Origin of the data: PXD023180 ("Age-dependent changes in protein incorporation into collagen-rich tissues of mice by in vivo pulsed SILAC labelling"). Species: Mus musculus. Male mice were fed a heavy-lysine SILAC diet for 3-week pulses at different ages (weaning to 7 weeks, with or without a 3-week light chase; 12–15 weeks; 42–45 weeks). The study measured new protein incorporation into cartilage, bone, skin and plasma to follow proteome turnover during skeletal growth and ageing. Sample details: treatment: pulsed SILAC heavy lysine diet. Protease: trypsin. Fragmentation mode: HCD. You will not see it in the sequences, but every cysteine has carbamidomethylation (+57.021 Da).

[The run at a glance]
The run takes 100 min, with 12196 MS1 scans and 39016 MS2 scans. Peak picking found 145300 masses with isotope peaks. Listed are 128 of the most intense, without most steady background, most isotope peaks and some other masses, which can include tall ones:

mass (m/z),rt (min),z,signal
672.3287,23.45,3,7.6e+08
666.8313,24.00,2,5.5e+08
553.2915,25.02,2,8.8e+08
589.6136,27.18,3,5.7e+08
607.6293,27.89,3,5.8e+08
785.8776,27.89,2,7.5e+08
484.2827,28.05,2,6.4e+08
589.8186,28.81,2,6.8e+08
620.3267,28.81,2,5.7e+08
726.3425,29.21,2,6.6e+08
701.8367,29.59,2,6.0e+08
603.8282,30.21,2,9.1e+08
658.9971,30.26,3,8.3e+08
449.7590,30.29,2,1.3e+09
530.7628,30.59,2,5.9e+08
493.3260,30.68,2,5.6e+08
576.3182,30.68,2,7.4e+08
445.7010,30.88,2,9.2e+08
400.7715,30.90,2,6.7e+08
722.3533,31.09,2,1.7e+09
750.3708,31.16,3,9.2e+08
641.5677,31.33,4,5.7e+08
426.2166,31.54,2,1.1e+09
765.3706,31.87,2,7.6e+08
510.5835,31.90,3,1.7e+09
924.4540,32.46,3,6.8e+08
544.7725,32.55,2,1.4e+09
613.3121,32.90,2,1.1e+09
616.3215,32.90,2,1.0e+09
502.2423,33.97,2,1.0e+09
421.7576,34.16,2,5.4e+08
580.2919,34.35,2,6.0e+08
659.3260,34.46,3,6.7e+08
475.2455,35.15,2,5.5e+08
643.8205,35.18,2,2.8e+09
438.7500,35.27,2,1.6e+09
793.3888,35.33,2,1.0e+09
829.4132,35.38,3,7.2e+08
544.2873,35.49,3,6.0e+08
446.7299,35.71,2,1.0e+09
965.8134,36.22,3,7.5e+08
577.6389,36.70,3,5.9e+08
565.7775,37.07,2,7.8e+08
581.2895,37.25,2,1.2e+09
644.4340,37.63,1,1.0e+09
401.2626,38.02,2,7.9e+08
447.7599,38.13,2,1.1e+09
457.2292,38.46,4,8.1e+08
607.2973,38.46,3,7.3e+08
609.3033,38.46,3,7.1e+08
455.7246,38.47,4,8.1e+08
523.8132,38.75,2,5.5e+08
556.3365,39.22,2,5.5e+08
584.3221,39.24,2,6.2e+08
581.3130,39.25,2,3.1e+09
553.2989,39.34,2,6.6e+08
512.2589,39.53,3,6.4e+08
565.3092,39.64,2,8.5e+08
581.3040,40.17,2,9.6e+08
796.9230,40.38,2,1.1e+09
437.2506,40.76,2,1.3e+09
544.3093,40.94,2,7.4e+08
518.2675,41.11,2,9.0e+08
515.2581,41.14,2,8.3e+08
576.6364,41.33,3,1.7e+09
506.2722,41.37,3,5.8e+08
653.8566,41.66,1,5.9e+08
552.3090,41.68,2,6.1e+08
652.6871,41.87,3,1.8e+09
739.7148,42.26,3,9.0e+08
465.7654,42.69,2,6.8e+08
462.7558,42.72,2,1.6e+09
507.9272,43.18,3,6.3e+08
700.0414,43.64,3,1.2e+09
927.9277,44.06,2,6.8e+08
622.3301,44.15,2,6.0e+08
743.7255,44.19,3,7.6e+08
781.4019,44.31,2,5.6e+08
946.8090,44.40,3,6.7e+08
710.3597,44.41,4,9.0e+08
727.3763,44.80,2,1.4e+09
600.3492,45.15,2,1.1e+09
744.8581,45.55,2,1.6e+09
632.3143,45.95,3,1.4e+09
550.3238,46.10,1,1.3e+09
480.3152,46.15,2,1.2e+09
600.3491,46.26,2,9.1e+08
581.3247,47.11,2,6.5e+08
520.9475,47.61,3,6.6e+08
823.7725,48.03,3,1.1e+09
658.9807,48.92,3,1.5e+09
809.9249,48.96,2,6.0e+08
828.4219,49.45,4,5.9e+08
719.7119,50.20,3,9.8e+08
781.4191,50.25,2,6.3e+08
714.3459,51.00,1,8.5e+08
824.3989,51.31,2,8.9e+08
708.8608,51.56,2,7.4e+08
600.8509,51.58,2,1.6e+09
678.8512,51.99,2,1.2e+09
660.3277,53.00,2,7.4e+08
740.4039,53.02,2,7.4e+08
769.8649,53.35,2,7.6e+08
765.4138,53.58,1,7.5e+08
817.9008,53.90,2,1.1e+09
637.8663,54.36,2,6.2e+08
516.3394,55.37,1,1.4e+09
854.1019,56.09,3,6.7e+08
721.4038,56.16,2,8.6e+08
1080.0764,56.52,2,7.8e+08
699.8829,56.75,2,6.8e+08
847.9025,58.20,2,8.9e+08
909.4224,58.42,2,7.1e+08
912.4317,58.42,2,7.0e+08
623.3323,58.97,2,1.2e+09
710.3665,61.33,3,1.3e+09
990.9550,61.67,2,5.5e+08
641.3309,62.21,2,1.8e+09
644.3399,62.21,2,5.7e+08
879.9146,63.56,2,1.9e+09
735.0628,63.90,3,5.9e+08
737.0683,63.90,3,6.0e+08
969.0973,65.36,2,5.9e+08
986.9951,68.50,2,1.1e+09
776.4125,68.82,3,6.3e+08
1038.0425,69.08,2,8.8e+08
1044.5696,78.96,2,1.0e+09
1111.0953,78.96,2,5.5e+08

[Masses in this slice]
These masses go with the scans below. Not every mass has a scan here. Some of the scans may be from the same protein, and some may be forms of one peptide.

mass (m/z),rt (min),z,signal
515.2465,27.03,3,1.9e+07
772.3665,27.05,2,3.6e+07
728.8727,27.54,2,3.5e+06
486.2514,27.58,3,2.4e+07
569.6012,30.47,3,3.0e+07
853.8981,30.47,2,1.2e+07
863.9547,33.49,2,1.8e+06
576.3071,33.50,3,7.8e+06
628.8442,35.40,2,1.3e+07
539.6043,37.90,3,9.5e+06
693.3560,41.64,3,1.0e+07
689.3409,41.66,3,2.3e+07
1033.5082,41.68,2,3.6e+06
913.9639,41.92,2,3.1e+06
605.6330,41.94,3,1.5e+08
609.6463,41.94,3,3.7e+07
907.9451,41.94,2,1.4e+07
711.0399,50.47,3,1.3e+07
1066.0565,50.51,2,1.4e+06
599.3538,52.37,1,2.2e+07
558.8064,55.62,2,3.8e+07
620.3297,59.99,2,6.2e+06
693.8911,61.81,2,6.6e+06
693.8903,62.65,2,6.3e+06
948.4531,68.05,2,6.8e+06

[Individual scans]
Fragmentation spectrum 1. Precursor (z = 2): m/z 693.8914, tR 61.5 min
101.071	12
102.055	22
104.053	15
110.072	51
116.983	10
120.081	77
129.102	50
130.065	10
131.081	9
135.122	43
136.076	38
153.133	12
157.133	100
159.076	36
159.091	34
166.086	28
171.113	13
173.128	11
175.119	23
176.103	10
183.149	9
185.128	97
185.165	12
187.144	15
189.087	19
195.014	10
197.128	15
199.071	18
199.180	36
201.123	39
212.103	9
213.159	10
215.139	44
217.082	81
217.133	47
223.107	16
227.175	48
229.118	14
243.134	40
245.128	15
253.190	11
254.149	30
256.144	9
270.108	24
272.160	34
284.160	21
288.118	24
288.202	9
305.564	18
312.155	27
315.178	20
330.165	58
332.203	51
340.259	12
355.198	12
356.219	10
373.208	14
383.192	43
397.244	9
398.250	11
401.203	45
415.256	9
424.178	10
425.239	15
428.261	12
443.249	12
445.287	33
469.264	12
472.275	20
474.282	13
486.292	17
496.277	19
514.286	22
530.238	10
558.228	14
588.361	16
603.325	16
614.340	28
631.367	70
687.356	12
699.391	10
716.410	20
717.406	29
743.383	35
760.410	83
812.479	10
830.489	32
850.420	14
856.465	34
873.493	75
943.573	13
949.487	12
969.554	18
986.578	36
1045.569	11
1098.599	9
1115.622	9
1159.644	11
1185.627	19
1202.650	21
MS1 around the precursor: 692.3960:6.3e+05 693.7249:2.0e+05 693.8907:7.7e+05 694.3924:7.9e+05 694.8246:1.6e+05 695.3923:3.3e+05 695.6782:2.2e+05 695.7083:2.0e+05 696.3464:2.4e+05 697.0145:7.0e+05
Peptide: LASELLEWIRR[Deamidated] (strong, 85%)
Fragment annotation:
- 176.103: y1
- 332.203: y2
- 445.287: y3
- 631.367: y4
- 760.410: y5
- 873.493: y6
- 986.578: y7
- 1115.622: y8
- 1202.650: y9
- 185.128: b2
- 272.160: b3
- 401.203: b4
- 514.286: b5
- 159.076: y1-NH3
- 315.178: y2-NH3
- 428.261: y3-NH3
- 614.340: y4-NH3
- 743.383: y5-NH3
- 856.465: y6-NH3
- 969.554: y7-NH3
- 1098.599: y8-NH3
- 1185.627: y9-NH3
- 254.149: b3-H2O
- 383.192: b4-H2O
- 496.277: b5-H2O
- 157.133: a2
- 373.208: a4
- 486.292: a5
- 189.087: int SE-CO
- 199.071: int SE-H2O
- 199.180: int LL-CO
- 215.139: int EL-CO
- 217.082: int SE
- 227.175: int LL
- 243.134: int EL
- 270.108: int ASE-H2O
- 288.118: int ASE
- 312.155: int SEL-H2O
- 330.165: int SEL
- 356.219: int ELL
- 443.249: int SELL
- 102.055: imm(E)
- 159.091: imm(W)

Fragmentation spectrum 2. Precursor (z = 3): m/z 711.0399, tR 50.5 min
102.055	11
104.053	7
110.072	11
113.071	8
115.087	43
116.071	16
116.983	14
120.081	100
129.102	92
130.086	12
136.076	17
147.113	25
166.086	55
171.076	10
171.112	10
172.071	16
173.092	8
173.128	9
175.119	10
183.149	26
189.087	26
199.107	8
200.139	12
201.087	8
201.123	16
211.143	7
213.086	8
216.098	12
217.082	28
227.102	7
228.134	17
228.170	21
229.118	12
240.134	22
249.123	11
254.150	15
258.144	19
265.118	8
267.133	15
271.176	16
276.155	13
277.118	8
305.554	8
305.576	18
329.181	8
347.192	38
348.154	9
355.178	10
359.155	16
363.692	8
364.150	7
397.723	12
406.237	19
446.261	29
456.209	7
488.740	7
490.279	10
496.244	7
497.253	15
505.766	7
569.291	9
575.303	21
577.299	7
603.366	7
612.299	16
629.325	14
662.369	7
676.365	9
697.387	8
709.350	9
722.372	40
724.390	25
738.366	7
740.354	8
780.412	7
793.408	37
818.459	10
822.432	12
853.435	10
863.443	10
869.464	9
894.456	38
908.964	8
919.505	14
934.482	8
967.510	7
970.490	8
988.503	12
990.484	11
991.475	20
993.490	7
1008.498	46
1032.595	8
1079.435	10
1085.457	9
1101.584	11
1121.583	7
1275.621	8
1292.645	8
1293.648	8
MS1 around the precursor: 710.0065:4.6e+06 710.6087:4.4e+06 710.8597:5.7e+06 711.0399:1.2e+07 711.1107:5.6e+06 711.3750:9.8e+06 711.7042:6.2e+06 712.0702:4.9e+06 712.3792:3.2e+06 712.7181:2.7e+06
Peptide: LR[Deamidated]KDDPIGNLNTAFEVAEK (strong, 90%)
Fragment annotation:
- 147.113: y1
- 276.155: y2
- 347.192: y3
- 446.261: y4
- 575.303: y5
- 722.372: y6
- 793.408: y7
- 894.456: y8
- 1008.498: y9
- 1121.583: y10
- 1292.645: y12
- 271.176: b2
- 200.139: b3++
- 629.325: b5
- 363.692: b6++
- 505.766: b9++
- 129.102: y1-H2O
- 130.086: y1-NH3
- 258.144: y2-H2O
- 329.181: y3-H2O
- 990.484: y9-H2O
- 991.475: y9-NH3
- 496.244: y9-NH3++
- 1275.621: y12-NH3
- 254.150: b2-NH3
- 612.299: b5-NH3
- 709.350: b6-NH3
- 355.178: b6-NH3++
- 822.432: b7-NH3
- 993.490: b9-NH3
- 497.253: b9-NH3++
- 348.154: int AFE
- 359.155: int KDD
- 456.209: int KDDP
- 102.055: imm(E)
- 120.081: imm(F)
- 1293.648: y12 isotope

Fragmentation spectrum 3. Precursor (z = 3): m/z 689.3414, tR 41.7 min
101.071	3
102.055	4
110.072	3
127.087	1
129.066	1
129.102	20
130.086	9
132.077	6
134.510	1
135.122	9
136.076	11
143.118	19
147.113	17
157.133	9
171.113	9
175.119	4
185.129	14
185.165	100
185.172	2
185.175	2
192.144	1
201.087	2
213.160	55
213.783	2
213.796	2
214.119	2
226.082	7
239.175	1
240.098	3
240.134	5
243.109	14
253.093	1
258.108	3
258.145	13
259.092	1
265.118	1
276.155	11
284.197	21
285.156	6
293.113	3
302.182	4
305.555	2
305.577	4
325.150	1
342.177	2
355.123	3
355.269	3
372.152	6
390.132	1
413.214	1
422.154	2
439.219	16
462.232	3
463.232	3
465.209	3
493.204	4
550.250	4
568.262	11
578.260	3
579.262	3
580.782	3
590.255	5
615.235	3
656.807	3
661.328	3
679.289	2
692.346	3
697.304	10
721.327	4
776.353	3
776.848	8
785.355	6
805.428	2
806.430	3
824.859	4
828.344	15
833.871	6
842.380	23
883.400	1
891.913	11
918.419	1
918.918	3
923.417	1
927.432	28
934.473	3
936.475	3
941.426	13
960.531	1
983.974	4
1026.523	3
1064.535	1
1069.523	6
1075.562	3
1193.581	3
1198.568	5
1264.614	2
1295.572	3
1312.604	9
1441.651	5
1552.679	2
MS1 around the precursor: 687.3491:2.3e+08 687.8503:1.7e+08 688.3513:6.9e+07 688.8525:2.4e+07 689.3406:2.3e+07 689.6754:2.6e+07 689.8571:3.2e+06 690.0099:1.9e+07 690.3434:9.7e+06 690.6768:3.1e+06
Peptide: VLAVNQENEKLMEEYEK (very strong, 99%)
Fragment annotation:
- 147.113: y1
- 276.155: y2
- 439.219: y3
- 568.262: y4
- 697.304: y5
- 828.344: y6
- 941.426: y7
- 1069.523: y8
- 1198.568: y9
- 1312.604: y10
- 656.807: y10++
- 1441.651: y11
- 721.327: y11++
- 785.355: y12++
- 842.380: y13++
- 891.913: y14++
- 927.432: y15++
- 983.974: y16++
- 213.160: b2
- 284.197: b3
- 129.102: y1-H2O
- 130.086: y1-NH3
- 258.145: y2-H2O
- 550.250: y4-H2O
- 679.289: y5-H2O
- 923.417: y7-H2O
- 1295.572: y10-NH3
- 1552.679: y12-NH3
- 776.353: y12-H2O++
- 776.848: y12-NH3++
- 833.871: y13-NH3++
- 883.400: y14-NH3++
- 918.419: y15-H2O++
- 918.918: y15-NH3++
- 185.165: a2
- 143.118: int AV-CO
- 157.133: int LA-CO
- 171.113: int AV
- 185.129: int LA
- 214.119: int VN
- 240.098: int QE-H2O
- 243.109: int NQ
- 258.108: int QE
- 259.092: int EE
- 265.118: int EY-CO
- 285.156: int AVN
- 293.113: int EY
- 342.177: int VNQ
- 372.152: int NQE
- 390.132: int MEE
- 413.214: int AVNQ
- 422.154: int EEY
- 101.071: imm(Q)
- 102.055: imm(E)
- 136.076: imm(Y)

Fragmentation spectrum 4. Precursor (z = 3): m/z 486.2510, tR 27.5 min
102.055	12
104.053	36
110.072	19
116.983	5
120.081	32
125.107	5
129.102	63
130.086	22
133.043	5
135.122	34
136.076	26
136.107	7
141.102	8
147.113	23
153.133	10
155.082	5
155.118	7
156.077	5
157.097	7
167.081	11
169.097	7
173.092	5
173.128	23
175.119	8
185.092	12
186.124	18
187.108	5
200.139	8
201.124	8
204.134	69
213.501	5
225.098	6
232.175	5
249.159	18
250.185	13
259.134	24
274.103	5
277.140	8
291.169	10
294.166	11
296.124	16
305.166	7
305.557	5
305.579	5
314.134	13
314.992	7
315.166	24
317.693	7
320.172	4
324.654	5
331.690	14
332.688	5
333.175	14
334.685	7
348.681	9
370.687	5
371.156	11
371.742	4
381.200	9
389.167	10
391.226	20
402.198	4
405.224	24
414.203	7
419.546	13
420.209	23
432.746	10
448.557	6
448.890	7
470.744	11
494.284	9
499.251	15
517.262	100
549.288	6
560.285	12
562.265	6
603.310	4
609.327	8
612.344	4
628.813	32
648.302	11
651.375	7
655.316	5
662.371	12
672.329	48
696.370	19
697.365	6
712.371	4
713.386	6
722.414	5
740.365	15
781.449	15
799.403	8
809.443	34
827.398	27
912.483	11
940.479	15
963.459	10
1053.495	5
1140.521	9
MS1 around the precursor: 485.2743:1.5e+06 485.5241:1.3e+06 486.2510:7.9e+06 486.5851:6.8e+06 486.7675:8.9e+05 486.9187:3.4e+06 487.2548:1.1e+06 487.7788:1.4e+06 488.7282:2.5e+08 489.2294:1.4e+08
Peptide: LSHRPAFMPSEGK (very strong, 99%)
Fragment annotation:
- 147.113: y1
- 204.134: y2
- 333.175: y3
- 420.209: y4
- 517.262: y5
- 259.134: y5++
- 648.302: y6
- 324.654: y6++
- 963.459: y9
- 560.285: y10++
- 628.813: y11++
- 419.546: y11+++
- 672.329: y12++
- 448.557: y12+++
- 201.124: b2
- 494.284: b4
- 662.371: b6
- 331.690: b6++
- 809.443: b7
- 405.224: b7++
- 940.479: b8
- 470.744: b8++
- 129.102: y1-H2O
- 130.086: y1-NH3
- 186.124: y2-H2O
- 187.108: y2-NH3
- 315.166: y3-H2O
- 402.198: y4-H2O
- 499.251: y5-H2O
- 320.172: b3-H2O
- 173.128: a2
- 781.449: a7
- 912.483: a8
- 141.102: int PA-CO
- 157.097: int PS-CO
- 167.081: int PS-H2O
- 169.097: int PA
- 185.092: int PS
- 225.098: int SH
- 274.103: int SEG
- 294.166: int HR
- 296.124: int PSE-H2O
- 314.134: int PSE
- 371.156: int PSEG
- 381.200: int SHR
- 102.055: imm(E)
- 104.053: imm(M)
- 110.072: imm(H)
- 120.081: imm(F)
- 448.890: y12+++ isotope

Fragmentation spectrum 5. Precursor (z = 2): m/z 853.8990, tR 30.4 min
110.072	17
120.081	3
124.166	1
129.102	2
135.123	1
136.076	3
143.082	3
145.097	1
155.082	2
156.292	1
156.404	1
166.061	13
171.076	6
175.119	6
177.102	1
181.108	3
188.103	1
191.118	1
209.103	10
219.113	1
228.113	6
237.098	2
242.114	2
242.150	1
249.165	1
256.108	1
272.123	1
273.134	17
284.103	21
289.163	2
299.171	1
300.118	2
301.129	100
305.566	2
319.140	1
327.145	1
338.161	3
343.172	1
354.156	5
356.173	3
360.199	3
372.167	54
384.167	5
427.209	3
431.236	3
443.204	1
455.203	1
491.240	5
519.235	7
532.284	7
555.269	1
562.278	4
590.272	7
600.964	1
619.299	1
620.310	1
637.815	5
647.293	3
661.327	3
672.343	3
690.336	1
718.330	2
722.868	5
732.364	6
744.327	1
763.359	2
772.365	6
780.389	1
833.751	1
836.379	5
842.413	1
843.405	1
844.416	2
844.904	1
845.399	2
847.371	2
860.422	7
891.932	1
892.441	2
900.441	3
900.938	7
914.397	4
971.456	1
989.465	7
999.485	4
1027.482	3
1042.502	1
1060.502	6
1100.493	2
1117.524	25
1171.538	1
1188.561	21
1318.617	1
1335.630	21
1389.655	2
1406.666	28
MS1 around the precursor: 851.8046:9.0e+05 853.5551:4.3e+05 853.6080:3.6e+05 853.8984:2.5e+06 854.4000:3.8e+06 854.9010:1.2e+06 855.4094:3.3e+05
Peptide: YHAFAGAEQAETAANR (very strong, 99%)
Fragment annotation:
- 175.119: y1
- 289.163: y2
- 360.199: y3
- 431.236: y4
- 532.284: y5
- 661.327: y6
- 732.364: y7
- 860.422: y8
- 989.465: y9
- 1060.502: y10
- 1117.524: y11
- 1188.561: y12
- 1335.630: y13
- 1406.666: y14
- 772.365: y15++
- 301.129: b2
- 372.167: b3
- 519.235: b4
- 590.272: b5
- 647.293: b6
- 718.330: b7
- 847.371: b8
- 343.172: y3-NH3
- 842.413: y8-H2O
- 971.456: y9-H2O
- 1100.493: y11-NH3
- 1171.538: y12-NH3
- 763.359: y15-H2O++
- 354.156: b3-H2O
- 273.134: a2
- 491.240: a4
- 562.278: a5
- 619.299: a6
- 690.336: a7
- 143.082: int AA
- 181.108: int HA-CO
- 191.118: int AF-CO
- 209.103: int HA
- 219.113: int AF
- 356.173: int HAF
- 427.209: int HAFA
- 110.072: imm(H)
- 120.081: imm(F)
- 136.076: imm(Y)

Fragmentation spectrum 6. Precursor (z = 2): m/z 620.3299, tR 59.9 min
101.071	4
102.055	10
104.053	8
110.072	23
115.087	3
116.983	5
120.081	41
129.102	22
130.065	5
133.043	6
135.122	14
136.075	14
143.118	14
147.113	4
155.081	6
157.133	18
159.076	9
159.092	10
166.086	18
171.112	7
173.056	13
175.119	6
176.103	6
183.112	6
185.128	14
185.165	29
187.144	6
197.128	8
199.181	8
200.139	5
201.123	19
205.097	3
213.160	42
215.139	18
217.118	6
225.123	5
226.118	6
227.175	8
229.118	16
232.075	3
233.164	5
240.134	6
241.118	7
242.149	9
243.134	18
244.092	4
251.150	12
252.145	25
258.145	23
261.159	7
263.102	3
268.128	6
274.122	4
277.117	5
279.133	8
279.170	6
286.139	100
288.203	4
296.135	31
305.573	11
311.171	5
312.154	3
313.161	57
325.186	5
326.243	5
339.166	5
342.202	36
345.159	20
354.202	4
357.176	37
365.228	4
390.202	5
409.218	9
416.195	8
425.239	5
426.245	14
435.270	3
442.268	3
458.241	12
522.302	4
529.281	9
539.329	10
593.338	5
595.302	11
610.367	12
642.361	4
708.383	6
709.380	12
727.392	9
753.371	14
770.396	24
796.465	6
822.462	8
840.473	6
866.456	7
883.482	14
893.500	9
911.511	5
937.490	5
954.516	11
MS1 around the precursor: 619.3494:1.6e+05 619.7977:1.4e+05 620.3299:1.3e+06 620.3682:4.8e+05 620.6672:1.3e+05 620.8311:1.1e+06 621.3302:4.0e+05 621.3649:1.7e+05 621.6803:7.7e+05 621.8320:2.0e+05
Peptide: DGLALCALIHR[Deamidated] (strong, 90%)
Fragment annotation:
- 176.103: y1
- 313.161: y2
- 426.245: y3
- 539.329: y4
- 610.367: y5
- 770.396: y6
- 883.482: y7
- 954.516: y8
- 173.056: b2
- 286.139: b3
- 357.176: b4
- 159.076: y1-NH3
- 296.135: y2-NH3
- 409.218: y3-NH3
- 522.302: y4-NH3
- 593.338: y5-NH3
- 753.371: y6-NH3
- 866.456: y7-NH3
- 937.490: y8-NH3
- 268.128: b3-H2O
- 339.166: b4-H2O
- 258.145: a3
- 242.149: int GLA
- 345.159: int ALC
- 416.195: int ALCA
- 435.270: int ALIH
- 458.241: int LALC
- 110.072: imm(H)
- 133.043: imm(C(cam))

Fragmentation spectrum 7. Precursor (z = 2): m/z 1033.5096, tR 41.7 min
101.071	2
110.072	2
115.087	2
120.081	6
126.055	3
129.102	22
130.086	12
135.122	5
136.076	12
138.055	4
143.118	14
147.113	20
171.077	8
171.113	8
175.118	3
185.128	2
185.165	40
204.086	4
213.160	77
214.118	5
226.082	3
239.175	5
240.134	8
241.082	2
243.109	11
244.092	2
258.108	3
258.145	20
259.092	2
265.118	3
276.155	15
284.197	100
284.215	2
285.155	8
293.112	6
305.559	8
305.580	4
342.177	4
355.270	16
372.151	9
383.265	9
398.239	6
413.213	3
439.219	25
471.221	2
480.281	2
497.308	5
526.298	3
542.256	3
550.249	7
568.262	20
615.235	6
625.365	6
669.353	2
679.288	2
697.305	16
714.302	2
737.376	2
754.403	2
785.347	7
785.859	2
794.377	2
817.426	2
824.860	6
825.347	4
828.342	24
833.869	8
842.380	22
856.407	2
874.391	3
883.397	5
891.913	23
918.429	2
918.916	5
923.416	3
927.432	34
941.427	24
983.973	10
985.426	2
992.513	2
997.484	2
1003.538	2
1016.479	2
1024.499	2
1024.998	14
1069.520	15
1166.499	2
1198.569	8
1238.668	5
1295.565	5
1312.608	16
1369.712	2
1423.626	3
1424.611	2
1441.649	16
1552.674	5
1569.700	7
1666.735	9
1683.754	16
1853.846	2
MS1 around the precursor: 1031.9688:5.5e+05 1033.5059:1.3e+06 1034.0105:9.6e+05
The same neutral mass as scan 3, at another charge and at about the same time. Shared peaks include scan 3's y8, y9, y10, y11, y13++, y14++, y15++ and y16++.
Peptide: VLAVNQENEKLMEEYEK (very strong, 99%)
Fragment annotation:
- 147.113: y1
- 276.155: y2
- 439.219: y3
- 568.262: y4
- 697.305: y5
- 828.342: y6
- 941.427: y7
- 1069.520: y8
- 1198.569: y9
- 1312.608: y10
- 1441.649: y11
- 1569.700: y12
- 1683.754: y13
- 842.380: y13++
- 891.913: y14++
- 1853.846: y15
- 927.432: y15++
- 983.973: y16++
- 213.160: b2
- 284.197: b3
- 383.265: b4
- 497.308: b5
- 625.365: b6
- 754.403: b7
- 997.484: b9
- 1238.668: b11
- 1369.712: b12
- 129.102: y1-H2O
- 130.086: y1-NH3
- 258.145: y2-H2O
- 550.249: y4-H2O
- 679.288: y5-H2O
- 923.416: y7-H2O
- 1423.626: y11-H2O
- 1424.611: y11-NH3
- 1552.674: y12-NH3
- 1666.735: y13-NH3
- 833.869: y13-NH3++
- 883.397: y14-NH3++
- 918.429: y15-H2O++
- 918.916: y15-NH3++
- 480.281: b5-NH3
- 737.376: b7-NH3
- 185.165: a2
- 355.270: a4
- 1024.499: precursor-H2O++
- 1024.998: precursor-NH3++
- 143.118: int AV-CO
- 171.113: int AV
- 185.128: int LA
- 214.118: int VN
- 226.082: int EN-H2O
- 241.082: int EE-H2O
- 243.109: int NQ
- 244.092: int EN
- 258.108: int QE
- 259.092: int EE
- 265.118: int EY-CO
- 285.155: int AVN
- 293.112: int EY
- 342.177: int VNQ
- 372.151: int NQE
- 398.239: int LAVN
- 413.213: int AVNQ
- 471.221: int VNQE
- 101.071: imm(Q)
- 136.076: imm(Y)

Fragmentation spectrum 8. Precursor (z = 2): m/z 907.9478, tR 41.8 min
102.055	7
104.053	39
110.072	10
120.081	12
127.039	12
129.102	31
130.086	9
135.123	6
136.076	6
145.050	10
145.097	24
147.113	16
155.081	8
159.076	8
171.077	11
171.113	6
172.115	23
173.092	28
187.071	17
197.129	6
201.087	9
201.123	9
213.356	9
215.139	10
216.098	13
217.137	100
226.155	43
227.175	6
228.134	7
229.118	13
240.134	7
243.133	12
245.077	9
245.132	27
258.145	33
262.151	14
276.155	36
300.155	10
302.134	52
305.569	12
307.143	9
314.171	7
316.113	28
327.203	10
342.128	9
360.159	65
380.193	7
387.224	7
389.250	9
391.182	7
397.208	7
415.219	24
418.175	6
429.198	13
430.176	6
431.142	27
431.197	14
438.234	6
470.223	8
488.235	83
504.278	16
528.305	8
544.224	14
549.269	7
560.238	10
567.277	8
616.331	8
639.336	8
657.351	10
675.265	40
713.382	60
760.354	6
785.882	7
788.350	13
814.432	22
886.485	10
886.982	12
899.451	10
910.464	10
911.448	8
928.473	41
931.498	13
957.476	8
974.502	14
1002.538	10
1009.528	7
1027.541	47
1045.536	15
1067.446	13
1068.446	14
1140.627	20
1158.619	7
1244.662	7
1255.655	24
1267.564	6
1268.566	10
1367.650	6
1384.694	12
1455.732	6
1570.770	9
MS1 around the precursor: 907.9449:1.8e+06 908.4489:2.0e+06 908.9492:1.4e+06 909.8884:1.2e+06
Peptide: MLDAEDIVNTPKPDEK (very strong, 99%)
Fragment annotation:
- 147.113: y1
- 276.155: y2
- 391.182: y3
- 488.235: y4
- 616.331: y5
- 713.382: y6
- 814.432: y7
- 928.473: y8
- 1027.541: y9
- 1140.627: y10
- 1255.655: y11
- 1384.694: y12
- 1455.732: y13
- 1570.770: y14
- 785.882: y14++
- 245.132: b2
- 360.159: b3
- 431.197: b4
- 560.238: b5
- 675.265: b6
- 788.350: b7
- 129.102: y1-H2O
- 130.086: y1-NH3
- 258.145: y2-H2O
- 470.223: y4-H2O
- 910.464: y8-H2O
- 911.448: y8-NH3
- 1009.528: y9-H2O
- 217.137: a2
- 760.354: a7
- 159.076: int DA-CO
- 173.092: int AE-CO
- 187.071: int DA
- 201.087: int AE
- 201.123: int LD-CO
- 216.098: int NT
- 226.155: int PK
- 229.118: int LD
- 245.077: int ED
- 300.155: int LDA
- 316.113: int DAE
- 327.203: int IVN
- 342.128: int PDE
- 429.198: int LDAE
- 431.142: int DAED
- 438.234: int PKPD
- 567.277: int PKPDE
- 102.055: imm(E)
- 104.053: imm(M)

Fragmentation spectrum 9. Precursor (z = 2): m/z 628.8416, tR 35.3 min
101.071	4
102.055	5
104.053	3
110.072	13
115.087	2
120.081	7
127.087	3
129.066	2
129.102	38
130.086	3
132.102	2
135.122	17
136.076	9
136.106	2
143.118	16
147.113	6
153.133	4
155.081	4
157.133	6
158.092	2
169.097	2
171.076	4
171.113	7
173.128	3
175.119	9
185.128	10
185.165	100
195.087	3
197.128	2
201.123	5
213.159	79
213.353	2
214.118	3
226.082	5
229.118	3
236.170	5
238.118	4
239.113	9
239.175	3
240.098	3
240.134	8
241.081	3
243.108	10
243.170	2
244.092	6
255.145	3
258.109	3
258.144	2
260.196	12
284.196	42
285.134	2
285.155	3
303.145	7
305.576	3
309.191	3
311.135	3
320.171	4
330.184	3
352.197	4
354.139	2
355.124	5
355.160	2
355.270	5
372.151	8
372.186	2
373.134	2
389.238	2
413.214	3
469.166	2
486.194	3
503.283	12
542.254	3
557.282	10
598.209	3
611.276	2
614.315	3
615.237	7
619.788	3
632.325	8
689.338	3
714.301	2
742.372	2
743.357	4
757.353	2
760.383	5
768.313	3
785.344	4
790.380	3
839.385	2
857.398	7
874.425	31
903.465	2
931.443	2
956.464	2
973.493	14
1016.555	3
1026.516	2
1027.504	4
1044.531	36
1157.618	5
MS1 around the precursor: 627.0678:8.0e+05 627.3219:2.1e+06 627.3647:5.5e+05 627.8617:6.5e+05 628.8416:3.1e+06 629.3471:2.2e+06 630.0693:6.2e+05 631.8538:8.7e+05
Compared with scan 3, this peptide measures about 809.33 Da lighter. Recurring here: scan 3's b2 and b3. Moved by the same mass: scan 3's y8 to 260.196 (y2 here), y9 to 389.238 (y3 here), y10 to 503.283 (y4 here), y11 to 632.325 (y5 here).
Peptide: VLAVNQENEKL (strong, 90%)
Fragment annotation:
- 132.102: y1
- 260.196: y2
- 389.238: y3
- 503.283: y4
- 632.325: y5
- 760.383: y6
- 874.425: y7
- 973.493: y8
- 1044.531: y9
- 1157.618: y10
- 213.159: b2
- 284.196: b3
- 243.170: y2-NH3
- 614.315: y5-H2O
- 742.372: y6-H2O
- 743.357: y6-NH3
- 857.398: y7-NH3
- 956.464: y8-NH3
- 1026.516: y9-H2O
- 1027.504: y9-NH3
- 185.165: a2
- 143.118: int AV-CO
- 157.133: int LA-CO
- 171.113: int AV
- 185.128: int LA
- 214.118: int VN
- 226.082: int EN-H2O
- 240.098: int QE-H2O
- 240.134: int EK-H2O
- 243.108: int NQ
- 244.092: int EN
- 258.109: int QE
- 258.144: int EK
- 285.155: int AVN
- 354.139: int NQE-H2O
- 355.124: int ENE-H2O
- 372.151: int NQE
- 372.186: int NEK
- 373.134: int ENE
- 413.214: int AVNQ
- 486.194: int NQEN
- 101.071: imm(Q)
- 102.055: imm(E)

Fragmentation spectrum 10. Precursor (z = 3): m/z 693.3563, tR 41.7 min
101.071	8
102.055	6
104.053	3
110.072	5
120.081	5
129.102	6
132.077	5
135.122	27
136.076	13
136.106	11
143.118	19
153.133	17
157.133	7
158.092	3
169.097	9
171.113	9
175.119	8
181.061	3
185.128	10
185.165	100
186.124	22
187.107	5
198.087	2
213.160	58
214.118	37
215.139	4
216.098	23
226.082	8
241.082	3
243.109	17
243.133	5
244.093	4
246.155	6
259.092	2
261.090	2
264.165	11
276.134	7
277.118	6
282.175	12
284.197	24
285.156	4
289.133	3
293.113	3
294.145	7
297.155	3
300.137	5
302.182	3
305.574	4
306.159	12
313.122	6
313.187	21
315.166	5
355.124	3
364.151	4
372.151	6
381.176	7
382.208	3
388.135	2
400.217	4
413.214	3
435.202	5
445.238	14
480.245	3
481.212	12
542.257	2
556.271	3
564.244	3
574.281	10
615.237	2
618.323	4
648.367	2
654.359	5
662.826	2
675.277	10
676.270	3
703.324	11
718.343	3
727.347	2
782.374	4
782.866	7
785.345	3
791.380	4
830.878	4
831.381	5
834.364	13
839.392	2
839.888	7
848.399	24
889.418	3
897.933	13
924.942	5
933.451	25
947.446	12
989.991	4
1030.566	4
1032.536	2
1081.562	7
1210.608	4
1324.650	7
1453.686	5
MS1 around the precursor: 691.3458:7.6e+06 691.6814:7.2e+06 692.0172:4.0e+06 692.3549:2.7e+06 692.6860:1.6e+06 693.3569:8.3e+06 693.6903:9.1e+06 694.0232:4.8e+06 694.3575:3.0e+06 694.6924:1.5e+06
Compared with scan 7, this peptide measures about 12.04 Da heavier. Shared peaks include scan 7's b2 and b3. Moved by the same mass, divided by the ion's charge: scan 7's y8 to 1081.562, y9 to 1210.608, y10 to 1324.650, y11 to 1453.686, y13++ to 848.399.
Peptide: VLAVNQENEK[Label:13C(6)]LMEEYEK[Label:13C(6)] (very strong, 99%)
Fragment annotation:
- 153.133: y1
- 282.175: y2
- 445.238: y3
- 574.281: y4
- 703.324: y5
- 834.364: y6
- 947.446: y7
- 1081.562: y8
- 1210.608: y9
- 1324.650: y10
- 662.826: y10++
- 1453.686: y11
- 727.347: y11++
- 791.380: y12++
- 848.399: y13++
- 897.933: y14++
- 933.451: y15++
- 989.991: y16++
- 213.160: b2
- 284.197: b3
- 135.122: y1-H2O
- 136.106: y1-NH3
- 264.165: y2-H2O
- 214.118: y3-H2O++
- 556.271: y4-H2O
- 718.343: y11-H2O++
- 782.374: y12-H2O++
- 782.866: y12-NH3++
- 839.392: y13-H2O++
- 839.888: y13-NH3++
- 889.418: y14-NH3++
- 924.942: y15-NH3++
- 185.165: a2
- 143.118: int AV-CO
- 157.133: int LA-CO
- 171.113: int AV
- 185.128: int LA
- 216.098: int EN-CO
- 226.082: int EN-H2O
- 241.082: int EE-H2O
- 243.109: int NQ
- 244.093: int EN
- 259.092: int EE
- 261.090: int ME
- 285.156: int AVN
- 293.113: int EY
- 372.151: int NQE
- 413.214: int AVNQ
- 101.071: imm(Q)
- 102.055: imm(E)
- 104.053: imm(M)
- 136.076: imm(Y)

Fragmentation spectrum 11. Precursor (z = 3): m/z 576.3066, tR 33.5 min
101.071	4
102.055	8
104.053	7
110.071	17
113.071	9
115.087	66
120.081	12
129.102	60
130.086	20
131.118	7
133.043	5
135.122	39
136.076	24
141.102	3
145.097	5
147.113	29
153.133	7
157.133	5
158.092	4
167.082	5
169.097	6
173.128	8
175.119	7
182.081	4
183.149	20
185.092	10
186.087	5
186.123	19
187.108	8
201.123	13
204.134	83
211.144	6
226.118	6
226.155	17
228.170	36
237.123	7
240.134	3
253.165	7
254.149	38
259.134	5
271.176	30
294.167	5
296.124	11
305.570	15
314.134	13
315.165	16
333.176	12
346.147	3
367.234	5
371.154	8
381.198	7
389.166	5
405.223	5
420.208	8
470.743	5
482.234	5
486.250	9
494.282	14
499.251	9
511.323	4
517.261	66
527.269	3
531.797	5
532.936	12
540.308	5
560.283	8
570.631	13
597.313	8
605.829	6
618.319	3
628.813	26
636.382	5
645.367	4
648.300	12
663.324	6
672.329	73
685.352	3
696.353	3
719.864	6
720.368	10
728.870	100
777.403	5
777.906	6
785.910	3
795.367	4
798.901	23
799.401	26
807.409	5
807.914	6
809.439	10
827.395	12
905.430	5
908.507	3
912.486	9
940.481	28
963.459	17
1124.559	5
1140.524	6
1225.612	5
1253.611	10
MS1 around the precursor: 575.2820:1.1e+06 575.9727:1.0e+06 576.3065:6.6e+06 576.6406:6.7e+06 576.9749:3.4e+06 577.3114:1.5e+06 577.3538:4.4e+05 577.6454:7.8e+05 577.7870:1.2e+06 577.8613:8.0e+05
Against scan 4, this peptide measures about 270.17 Da heavier. The peaks in common include that scan's y4, y5, y5++, y6, y9, y10++, y11++ and y12++. Shifted by that mass, divided by the ion's charge: scan 4's b7++ to 540.308 (b9++ here), b8++ to 605.829 (b10++ here).
Peptide: LR[Deamidated]LSHRPAFMPSEGK (strong, 90%)
Fragment annotation:
- 147.113: y1
- 204.134: y2
- 333.176: y3
- 420.208: y4
- 517.261: y5
- 259.134: y5++
- 648.300: y6
- 795.367: y7
- 963.459: y9
- 482.234: y9++
- 560.283: y10++
- 628.813: y11++
- 672.329: y12++
- 728.870: y13++
- 486.250: y13+++
- 807.409: y14++
- 271.176: b2
- 540.308: b9++
- 605.829: b10++
- 129.102: y1-H2O
- 130.086: y1-NH3
- 186.123: y2-H2O
- 187.108: y2-NH3
- 315.165: y3-H2O
- 499.251: y5-H2O
- 663.324: y12-H2O++
- 719.864: y13-H2O++
- 798.901: y14-NH3++
- 253.165: b2-H2O
- 254.149: b2-NH3
- 367.234: b3-NH3
- 531.797: b9-NH3++
- 597.313: b10-NH3++
- 570.631: precursor-NH3+++
- 141.102: int PA-CO
- 167.082: int PS-H2O
- 169.097: int PA
- 173.128: int LS-CO
- 185.092: int PS
- 201.123: int LS
- 294.167: int HR
- 296.124: int PSE-H2O
- 314.134: int PSE
- 371.154: int PSEG
- 381.198: int SHR
- 494.282: int LSHR
- 102.055: imm(E)
- 104.053: imm(M)
- 110.071: imm(H)
- 120.081: imm(F)
- 720.368: y13-H2O++ isotope
- 799.401: y14-NH3++ isotope
- 807.914: y14++ isotope

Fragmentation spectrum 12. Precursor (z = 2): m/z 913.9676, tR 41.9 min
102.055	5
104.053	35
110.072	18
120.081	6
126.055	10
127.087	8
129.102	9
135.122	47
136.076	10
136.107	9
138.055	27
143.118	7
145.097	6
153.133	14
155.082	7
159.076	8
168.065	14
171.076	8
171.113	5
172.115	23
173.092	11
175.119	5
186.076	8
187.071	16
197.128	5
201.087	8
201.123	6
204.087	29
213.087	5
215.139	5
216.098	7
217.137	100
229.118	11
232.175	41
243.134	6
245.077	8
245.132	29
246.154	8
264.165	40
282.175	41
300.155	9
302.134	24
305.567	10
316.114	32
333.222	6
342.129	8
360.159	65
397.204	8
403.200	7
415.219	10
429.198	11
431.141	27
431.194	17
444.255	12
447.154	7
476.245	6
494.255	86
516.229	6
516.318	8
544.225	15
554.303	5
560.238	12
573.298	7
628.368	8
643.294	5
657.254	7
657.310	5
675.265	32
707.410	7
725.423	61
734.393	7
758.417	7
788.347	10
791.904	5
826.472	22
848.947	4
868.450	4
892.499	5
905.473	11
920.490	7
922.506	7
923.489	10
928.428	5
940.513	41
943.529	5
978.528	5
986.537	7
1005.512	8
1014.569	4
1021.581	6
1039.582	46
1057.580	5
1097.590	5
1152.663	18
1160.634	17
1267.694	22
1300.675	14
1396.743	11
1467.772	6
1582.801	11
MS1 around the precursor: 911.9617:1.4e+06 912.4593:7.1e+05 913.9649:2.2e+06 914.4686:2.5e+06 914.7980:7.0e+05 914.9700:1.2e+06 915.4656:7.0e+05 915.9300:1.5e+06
Against scan 8, the neutral mass is about 12.04 Da heavier. The peaks in common include that scan's b2, b3, b4, b5, b6 and b7. Moved by the same mass: that scan's y5 to 628.368, y6 to 725.423, y7 to 826.472, y8 to 940.513, y9 to 1039.582.
Peptide: MLDAEDIVNTPK[Label:13C(6)]PDEK[Label:13C(6)] (very strong, 99%)
Fragment annotation:
- 153.133: y1
- 282.175: y2
- 397.204: y3
- 494.255: y4
- 628.368: y5
- 725.423: y6
- 826.472: y7
- 940.513: y8
- 1039.582: y9
- 1152.663: y10
- 1267.694: y11
- 1396.743: y12
- 1467.772: y13
- 734.393: y13++
- 1582.801: y14
- 791.904: y14++
- 245.132: b2
- 360.159: b3
- 431.194: b4
- 560.238: b5
- 675.265: b6
- 788.347: b7
- 135.122: y1-H2O
- 136.107: y1-NH3
- 264.165: y2-H2O
- 476.245: y4-H2O
- 707.410: y6-H2O
- 922.506: y8-H2O
- 923.489: y8-NH3
- 1021.581: y9-H2O
- 657.254: b6-H2O
- 217.137: a2
- 403.200: a4
- 159.076: int DA-CO
- 173.092: int AE-CO
- 187.071: int DA
- 201.087: int AE
- 201.123: int LD-CO
- 213.087: int PD
- 216.098: int NT
- 229.118: int LD
- 232.175: int PK[Label:13C(6)]
- 245.077: int ED
- 300.155: int LDA
- 316.114: int DAE
- 333.222: int TPK[Label:13C(6)]
- 342.129: int PDE
- 429.198: int LDAE
- 431.141: int DAED
- 444.255: int PK[Label:13C(6)]PD
- 573.298: int PK[Label:13C(6)]PDE
- 102.055: imm(E)
- 104.053: imm(M)

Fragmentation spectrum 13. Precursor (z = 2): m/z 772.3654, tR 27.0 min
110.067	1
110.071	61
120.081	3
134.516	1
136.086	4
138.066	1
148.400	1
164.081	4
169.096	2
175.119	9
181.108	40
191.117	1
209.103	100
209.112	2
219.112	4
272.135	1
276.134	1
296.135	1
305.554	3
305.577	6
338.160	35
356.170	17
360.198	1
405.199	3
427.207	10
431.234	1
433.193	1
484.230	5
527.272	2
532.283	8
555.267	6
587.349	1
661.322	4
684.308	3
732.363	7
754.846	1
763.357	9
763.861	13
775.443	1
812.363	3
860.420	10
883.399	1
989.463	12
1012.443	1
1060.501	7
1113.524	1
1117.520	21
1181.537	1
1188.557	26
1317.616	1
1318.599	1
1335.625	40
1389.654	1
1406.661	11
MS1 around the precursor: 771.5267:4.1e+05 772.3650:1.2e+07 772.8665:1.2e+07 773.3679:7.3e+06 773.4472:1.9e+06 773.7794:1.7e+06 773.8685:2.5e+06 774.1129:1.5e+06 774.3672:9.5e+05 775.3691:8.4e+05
Relative to scan 5, the neutral mass is about 163.07 Da lighter. Recurring here: that scan's y7, y8, y9, y10, y11, y12, y13 and y14. Shifted by that mass: that scan's b3 to 209.103 (b2 here), b4 to 356.170 (b3 here), b5 to 427.207 (b4 here), b6 to 484.230 (b5 here), b7 to 555.267 (b6 here).
Peptide: HAFAGAEQAETAANR (very strong, 99%)
Fragment annotation:
- 175.119: y1
- 360.198: y3
- 431.234: y4
- 532.283: y5
- 661.322: y6
- 732.363: y7
- 860.420: y8
- 989.463: y9
- 1060.501: y10
- 1117.520: y11
- 1188.557: y12
- 1335.625: y13
- 1406.661: y14
- 209.103: b2
- 356.170: b3
- 427.207: b4
- 484.230: b5
- 555.267: b6
- 684.308: b7
- 812.363: b8
- 883.399: b9
- 1012.443: b10
- 272.135: y2-NH3
- 1317.616: y13-H2O
- 1318.599: y13-NH3
- 338.160: b3-H2O
- 181.108: a2
- 527.272: a6
- 763.357: precursor-H2O++
- 191.117: int AF-CO
- 219.112: int AF
- 276.134: int FAG
- 110.071: imm(H)
- 120.081: imm(F)
- 763.861: precursor-H2O++ isotope

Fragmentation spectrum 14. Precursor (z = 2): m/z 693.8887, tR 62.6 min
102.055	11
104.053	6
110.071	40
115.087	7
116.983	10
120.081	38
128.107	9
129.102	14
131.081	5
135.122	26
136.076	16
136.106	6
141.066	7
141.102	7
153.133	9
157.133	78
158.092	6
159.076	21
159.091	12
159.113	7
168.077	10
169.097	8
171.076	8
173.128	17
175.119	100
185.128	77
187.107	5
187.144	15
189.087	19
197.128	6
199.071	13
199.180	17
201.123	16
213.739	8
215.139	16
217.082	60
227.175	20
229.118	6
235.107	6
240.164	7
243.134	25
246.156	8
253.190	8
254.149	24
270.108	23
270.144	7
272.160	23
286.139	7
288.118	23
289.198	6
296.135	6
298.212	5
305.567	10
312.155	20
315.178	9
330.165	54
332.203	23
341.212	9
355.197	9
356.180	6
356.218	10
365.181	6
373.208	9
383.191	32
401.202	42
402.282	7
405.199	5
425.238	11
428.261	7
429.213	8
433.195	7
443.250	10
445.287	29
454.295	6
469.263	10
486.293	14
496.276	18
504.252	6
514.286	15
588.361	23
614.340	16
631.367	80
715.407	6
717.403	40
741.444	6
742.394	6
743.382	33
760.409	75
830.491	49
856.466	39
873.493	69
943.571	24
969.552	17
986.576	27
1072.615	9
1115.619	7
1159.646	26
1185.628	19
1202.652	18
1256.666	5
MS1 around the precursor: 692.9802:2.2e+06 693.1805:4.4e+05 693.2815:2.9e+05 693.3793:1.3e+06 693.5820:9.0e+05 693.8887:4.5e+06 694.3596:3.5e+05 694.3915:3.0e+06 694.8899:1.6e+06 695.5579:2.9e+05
The same precursor as scan 1. The peaks in common include that scan's y2, y3, y4, y5, y6, y7, y8 and y9.
Peptide: LASELLEWIRR[Deamidated] (moderate, 70%); else LASELLEWIR[Deamidated]R (very weak, 20%)
Fragment annotation, assuming the first:
- 332.203: y2
- 445.287: y3
- 631.367: y4
- 760.409: y5
- 873.493: y6
- 986.576: y7
- 1115.619: y8
- 1202.652: y9
- 185.128: b2
- 272.160: b3
- 401.202: b4
- 514.286: b5
- 158.092: y1-H2O
- 159.076: y1-NH3
- 315.178: y2-NH3
- 428.261: y3-NH3
- 614.340: y4-NH3
- 742.394: y5-H2O
- 743.382: y5-NH3
- 856.466: y6-NH3
- 969.552: y7-NH3
- 1185.628: y9-NH3
- 1256.666: y10-NH3
- 254.149: b3-H2O
- 383.191: b4-H2O
- 496.276: b5-H2O
- 157.133: a2
- 373.208: a4
- 486.293: a5
- 189.087: int SE-CO
- 199.071: int SE-H2O
- 199.180: int LL-CO
- 215.139: int EL-CO
- 217.082: int SE
- 227.175: int LL
- 243.134: int EL
- 270.108: int ASE-H2O
- 288.118: int ASE
- 312.155: int SEL-H2O
- 330.165: int SEL
- 356.218: int ELL
- 429.213: int LEW
- 443.250: int SELL
- 102.055: imm(E)
- 159.091: imm(W)

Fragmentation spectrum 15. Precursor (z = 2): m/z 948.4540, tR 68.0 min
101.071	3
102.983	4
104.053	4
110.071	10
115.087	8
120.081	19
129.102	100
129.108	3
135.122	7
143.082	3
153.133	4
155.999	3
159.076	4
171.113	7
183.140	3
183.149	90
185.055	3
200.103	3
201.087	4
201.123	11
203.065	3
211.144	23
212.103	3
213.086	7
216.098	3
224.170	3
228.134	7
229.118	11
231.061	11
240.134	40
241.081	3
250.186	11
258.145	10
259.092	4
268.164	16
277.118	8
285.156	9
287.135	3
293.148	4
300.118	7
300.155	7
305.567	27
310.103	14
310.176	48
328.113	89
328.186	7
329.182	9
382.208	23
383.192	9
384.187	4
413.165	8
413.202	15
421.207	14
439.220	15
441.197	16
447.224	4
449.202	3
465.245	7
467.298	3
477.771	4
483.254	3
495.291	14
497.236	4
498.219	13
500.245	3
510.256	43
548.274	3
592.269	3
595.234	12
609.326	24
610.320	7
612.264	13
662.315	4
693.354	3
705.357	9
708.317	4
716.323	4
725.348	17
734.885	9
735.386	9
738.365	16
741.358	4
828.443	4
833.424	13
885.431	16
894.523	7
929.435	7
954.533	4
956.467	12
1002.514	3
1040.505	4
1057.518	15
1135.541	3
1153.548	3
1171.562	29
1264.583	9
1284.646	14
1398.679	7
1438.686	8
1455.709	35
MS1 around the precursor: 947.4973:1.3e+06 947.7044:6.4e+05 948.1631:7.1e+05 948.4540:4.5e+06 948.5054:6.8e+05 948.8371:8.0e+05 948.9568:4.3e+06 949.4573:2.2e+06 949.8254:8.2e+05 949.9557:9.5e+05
Peptide: DDPIGNLNTAFEVAEKY (very strong, 99%)
Fragment annotation:
- 310.176: y2
- 439.220: y3
- 510.256: y4
- 609.326: y5
- 738.365: y6
- 885.431: y7
- 956.467: y8
- 1057.518: y9
- 1171.562: y10
- 1284.646: y11
- 1398.679: y12
- 1455.709: y13
- 833.424: y15++
- 231.061: b2
- 328.113: b3
- 441.197: b4
- 498.219: b5
- 612.264: b6
- 725.348: b7
- 293.148: y2-NH3
- 421.207: y3-H2O
- 1153.548: y10-H2O
- 1438.686: y13-NH3
- 310.103: b3-H2O
- 595.234: b6-NH3
- 708.317: b7-NH3
- 203.065: a2
- 300.118: a3
- 413.202: a4
- 171.113: int IG
- 183.149: int PI-CO
- 201.087: int AE
- 201.123: int EV-CO
- 211.144: int PI
- 213.086: int DP
- 216.098: int NT
- 228.134: int NL
- 229.118: int EV
- 240.134: int EK-H2O
- 258.145: int EK
- 268.164: int PIG
- 277.118: int FE
- 285.156: int IGN
- 287.135: int NTA
- 300.155: int EVA
- 329.182: int LNT
- 382.208: int PIGN
- 383.192: int DPIG
- 447.224: int AFEV
- 449.202: int TAFE
- 495.291: int PIGNL
- 120.081: imm(F)

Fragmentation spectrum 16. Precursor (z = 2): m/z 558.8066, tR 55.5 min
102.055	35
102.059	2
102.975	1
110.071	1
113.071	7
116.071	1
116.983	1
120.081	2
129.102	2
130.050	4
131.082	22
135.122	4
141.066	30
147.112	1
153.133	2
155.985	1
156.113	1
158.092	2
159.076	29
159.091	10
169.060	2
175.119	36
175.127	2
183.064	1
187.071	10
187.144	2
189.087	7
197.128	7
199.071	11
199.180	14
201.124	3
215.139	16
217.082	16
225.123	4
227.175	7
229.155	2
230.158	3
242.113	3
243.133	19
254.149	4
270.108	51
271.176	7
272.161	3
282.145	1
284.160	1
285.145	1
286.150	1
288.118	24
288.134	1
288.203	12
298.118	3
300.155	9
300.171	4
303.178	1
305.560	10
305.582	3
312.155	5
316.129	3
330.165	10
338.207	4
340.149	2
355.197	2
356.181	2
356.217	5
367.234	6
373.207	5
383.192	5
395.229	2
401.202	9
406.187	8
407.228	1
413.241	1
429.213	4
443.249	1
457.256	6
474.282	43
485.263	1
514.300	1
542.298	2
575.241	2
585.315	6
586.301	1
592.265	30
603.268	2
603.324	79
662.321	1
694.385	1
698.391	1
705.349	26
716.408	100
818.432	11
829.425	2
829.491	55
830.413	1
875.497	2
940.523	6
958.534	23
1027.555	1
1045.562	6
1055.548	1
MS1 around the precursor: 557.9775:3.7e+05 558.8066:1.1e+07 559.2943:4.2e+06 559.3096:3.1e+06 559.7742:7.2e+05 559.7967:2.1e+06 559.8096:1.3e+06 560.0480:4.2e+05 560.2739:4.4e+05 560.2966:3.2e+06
Compared with scan 1, the neutral mass is about 270.17 Da lighter. Moved by the same mass: that scan's y3 to 175.119 (y1 here), y6 to 603.324 (y4 here), y7 to 716.408 (y5 here).
Peptide: ASELLEWIR (very strong, 99%)
Fragment annotation:
- 175.119: y1
- 288.203: y2
- 474.282: y3
- 603.324: y4
- 716.408: y5
- 829.491: y6
- 958.534: y7
- 1045.562: y8
- 159.076: b2
- 288.118: b3
- 401.202: b4
- 158.092: y1-NH3
- 271.176: y2-NH3
- 457.256: y3-NH3
- 585.315: y4-H2O
- 586.301: y4-NH3
- 698.391: y5-H2O
- 940.523: y7-H2O
- 1027.555: y8-H2O
- 141.066: b2-H2O
- 270.108: b3-H2O
- 383.192: b4-H2O
- 131.082: a2
- 373.207: a4
- 189.087: int SE-CO
- 199.071: int SE-H2O
- 199.180: int LL-CO
- 215.139: int EL-CO
- 217.082: int SE
- 225.123: int EL-H2O
- 227.175: int LL
- 243.133: int EL
- 288.134: int EW-CO
- 298.118: int EW-H2O
- 300.171: int WI
- 312.155: int SEL-H2O
- 316.129: int EW
- 330.165: int SEL
- 338.207: int ELL-H2O
- 356.217: int ELL
- 429.213: int LEW
- 443.249: int SELL
- 485.263: int ELLE
- 542.298: int LLEW
- 102.055: imm(E)
- 159.091: imm(W)

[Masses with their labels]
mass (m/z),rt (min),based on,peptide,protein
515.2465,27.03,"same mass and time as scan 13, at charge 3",HAFAGAEQAETAANR,Actn3 (or a close relative)
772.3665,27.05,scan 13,HAFAGAEQAETAANR,Actn3 (or a close relative)
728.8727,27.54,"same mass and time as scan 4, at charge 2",LSHRPAFMPSEGK,Actn3
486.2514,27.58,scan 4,LSHRPAFMPSEGK,Actn3
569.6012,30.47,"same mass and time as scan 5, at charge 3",YHAFAGAEQAETAANR,Actn3 (or a close relative)
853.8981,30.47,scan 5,YHAFAGAEQAETAANR,Actn3 (or a close relative)
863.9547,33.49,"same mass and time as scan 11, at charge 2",LR[Deamidated]LSHRPAFMPSEGK,Actn3
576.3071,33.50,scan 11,LR[Deamidated]LSHRPAFMPSEGK,Actn3
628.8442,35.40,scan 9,VLAVNQENEKL,Actn3
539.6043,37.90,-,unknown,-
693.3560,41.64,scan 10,VLAVNQENEK[Label:13C(6)]LMEEYEK[Label:13C(6)],Actn3
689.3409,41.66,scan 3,VLAVNQENEKLMEEYEK,Actn3
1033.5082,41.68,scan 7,VLAVNQENEKLMEEYEK,Actn3
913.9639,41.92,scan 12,MLDAEDIVNTPK[Label:13C(6)]PDEK[Label:13C(6)],Actn3
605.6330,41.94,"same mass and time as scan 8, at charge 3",MLDAEDIVNTPKPDEK,Actn3
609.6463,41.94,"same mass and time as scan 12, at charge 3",MLDAEDIVNTPK[Label:13C(6)]PDEK[Label:13C(6)],Actn3
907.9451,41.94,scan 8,MLDAEDIVNTPKPDEK,Actn3
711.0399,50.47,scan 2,LR[Deamidated]KDDPIGNLNTAFEVAEK,Actn3
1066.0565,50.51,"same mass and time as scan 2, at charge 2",LR[Deamidated]KDDPIGNLNTAFEVAEK,Actn3
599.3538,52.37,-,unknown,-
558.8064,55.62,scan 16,ASELLEWIR,Actn3 (or a close relative)
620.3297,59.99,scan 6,DGLALCALIHR[Deamidated],Actn3
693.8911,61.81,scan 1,LASELLEWIRR[Deamidated],Actn3 (or a close relative)
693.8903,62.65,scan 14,LASELLEWIRR[Deamidated] (site uncertain),Actn3 (or a close relative)
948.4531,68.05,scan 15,DDPIGNLNTAFEVAEKY,Actn3

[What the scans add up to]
- Scans 1, 2, 3, 4, 5, 6, 7, 8, 9, 10, 11, 12, 13, 14, 15 and 16: 12 peptides of Alpha-actinin-3 (Actn3, O88990). These scans cover residues 188-198, 209-228, 234-249, 259-274, 278-305 and 358-372 of its 900 residues. 4 of the peptides could also come from a close relative.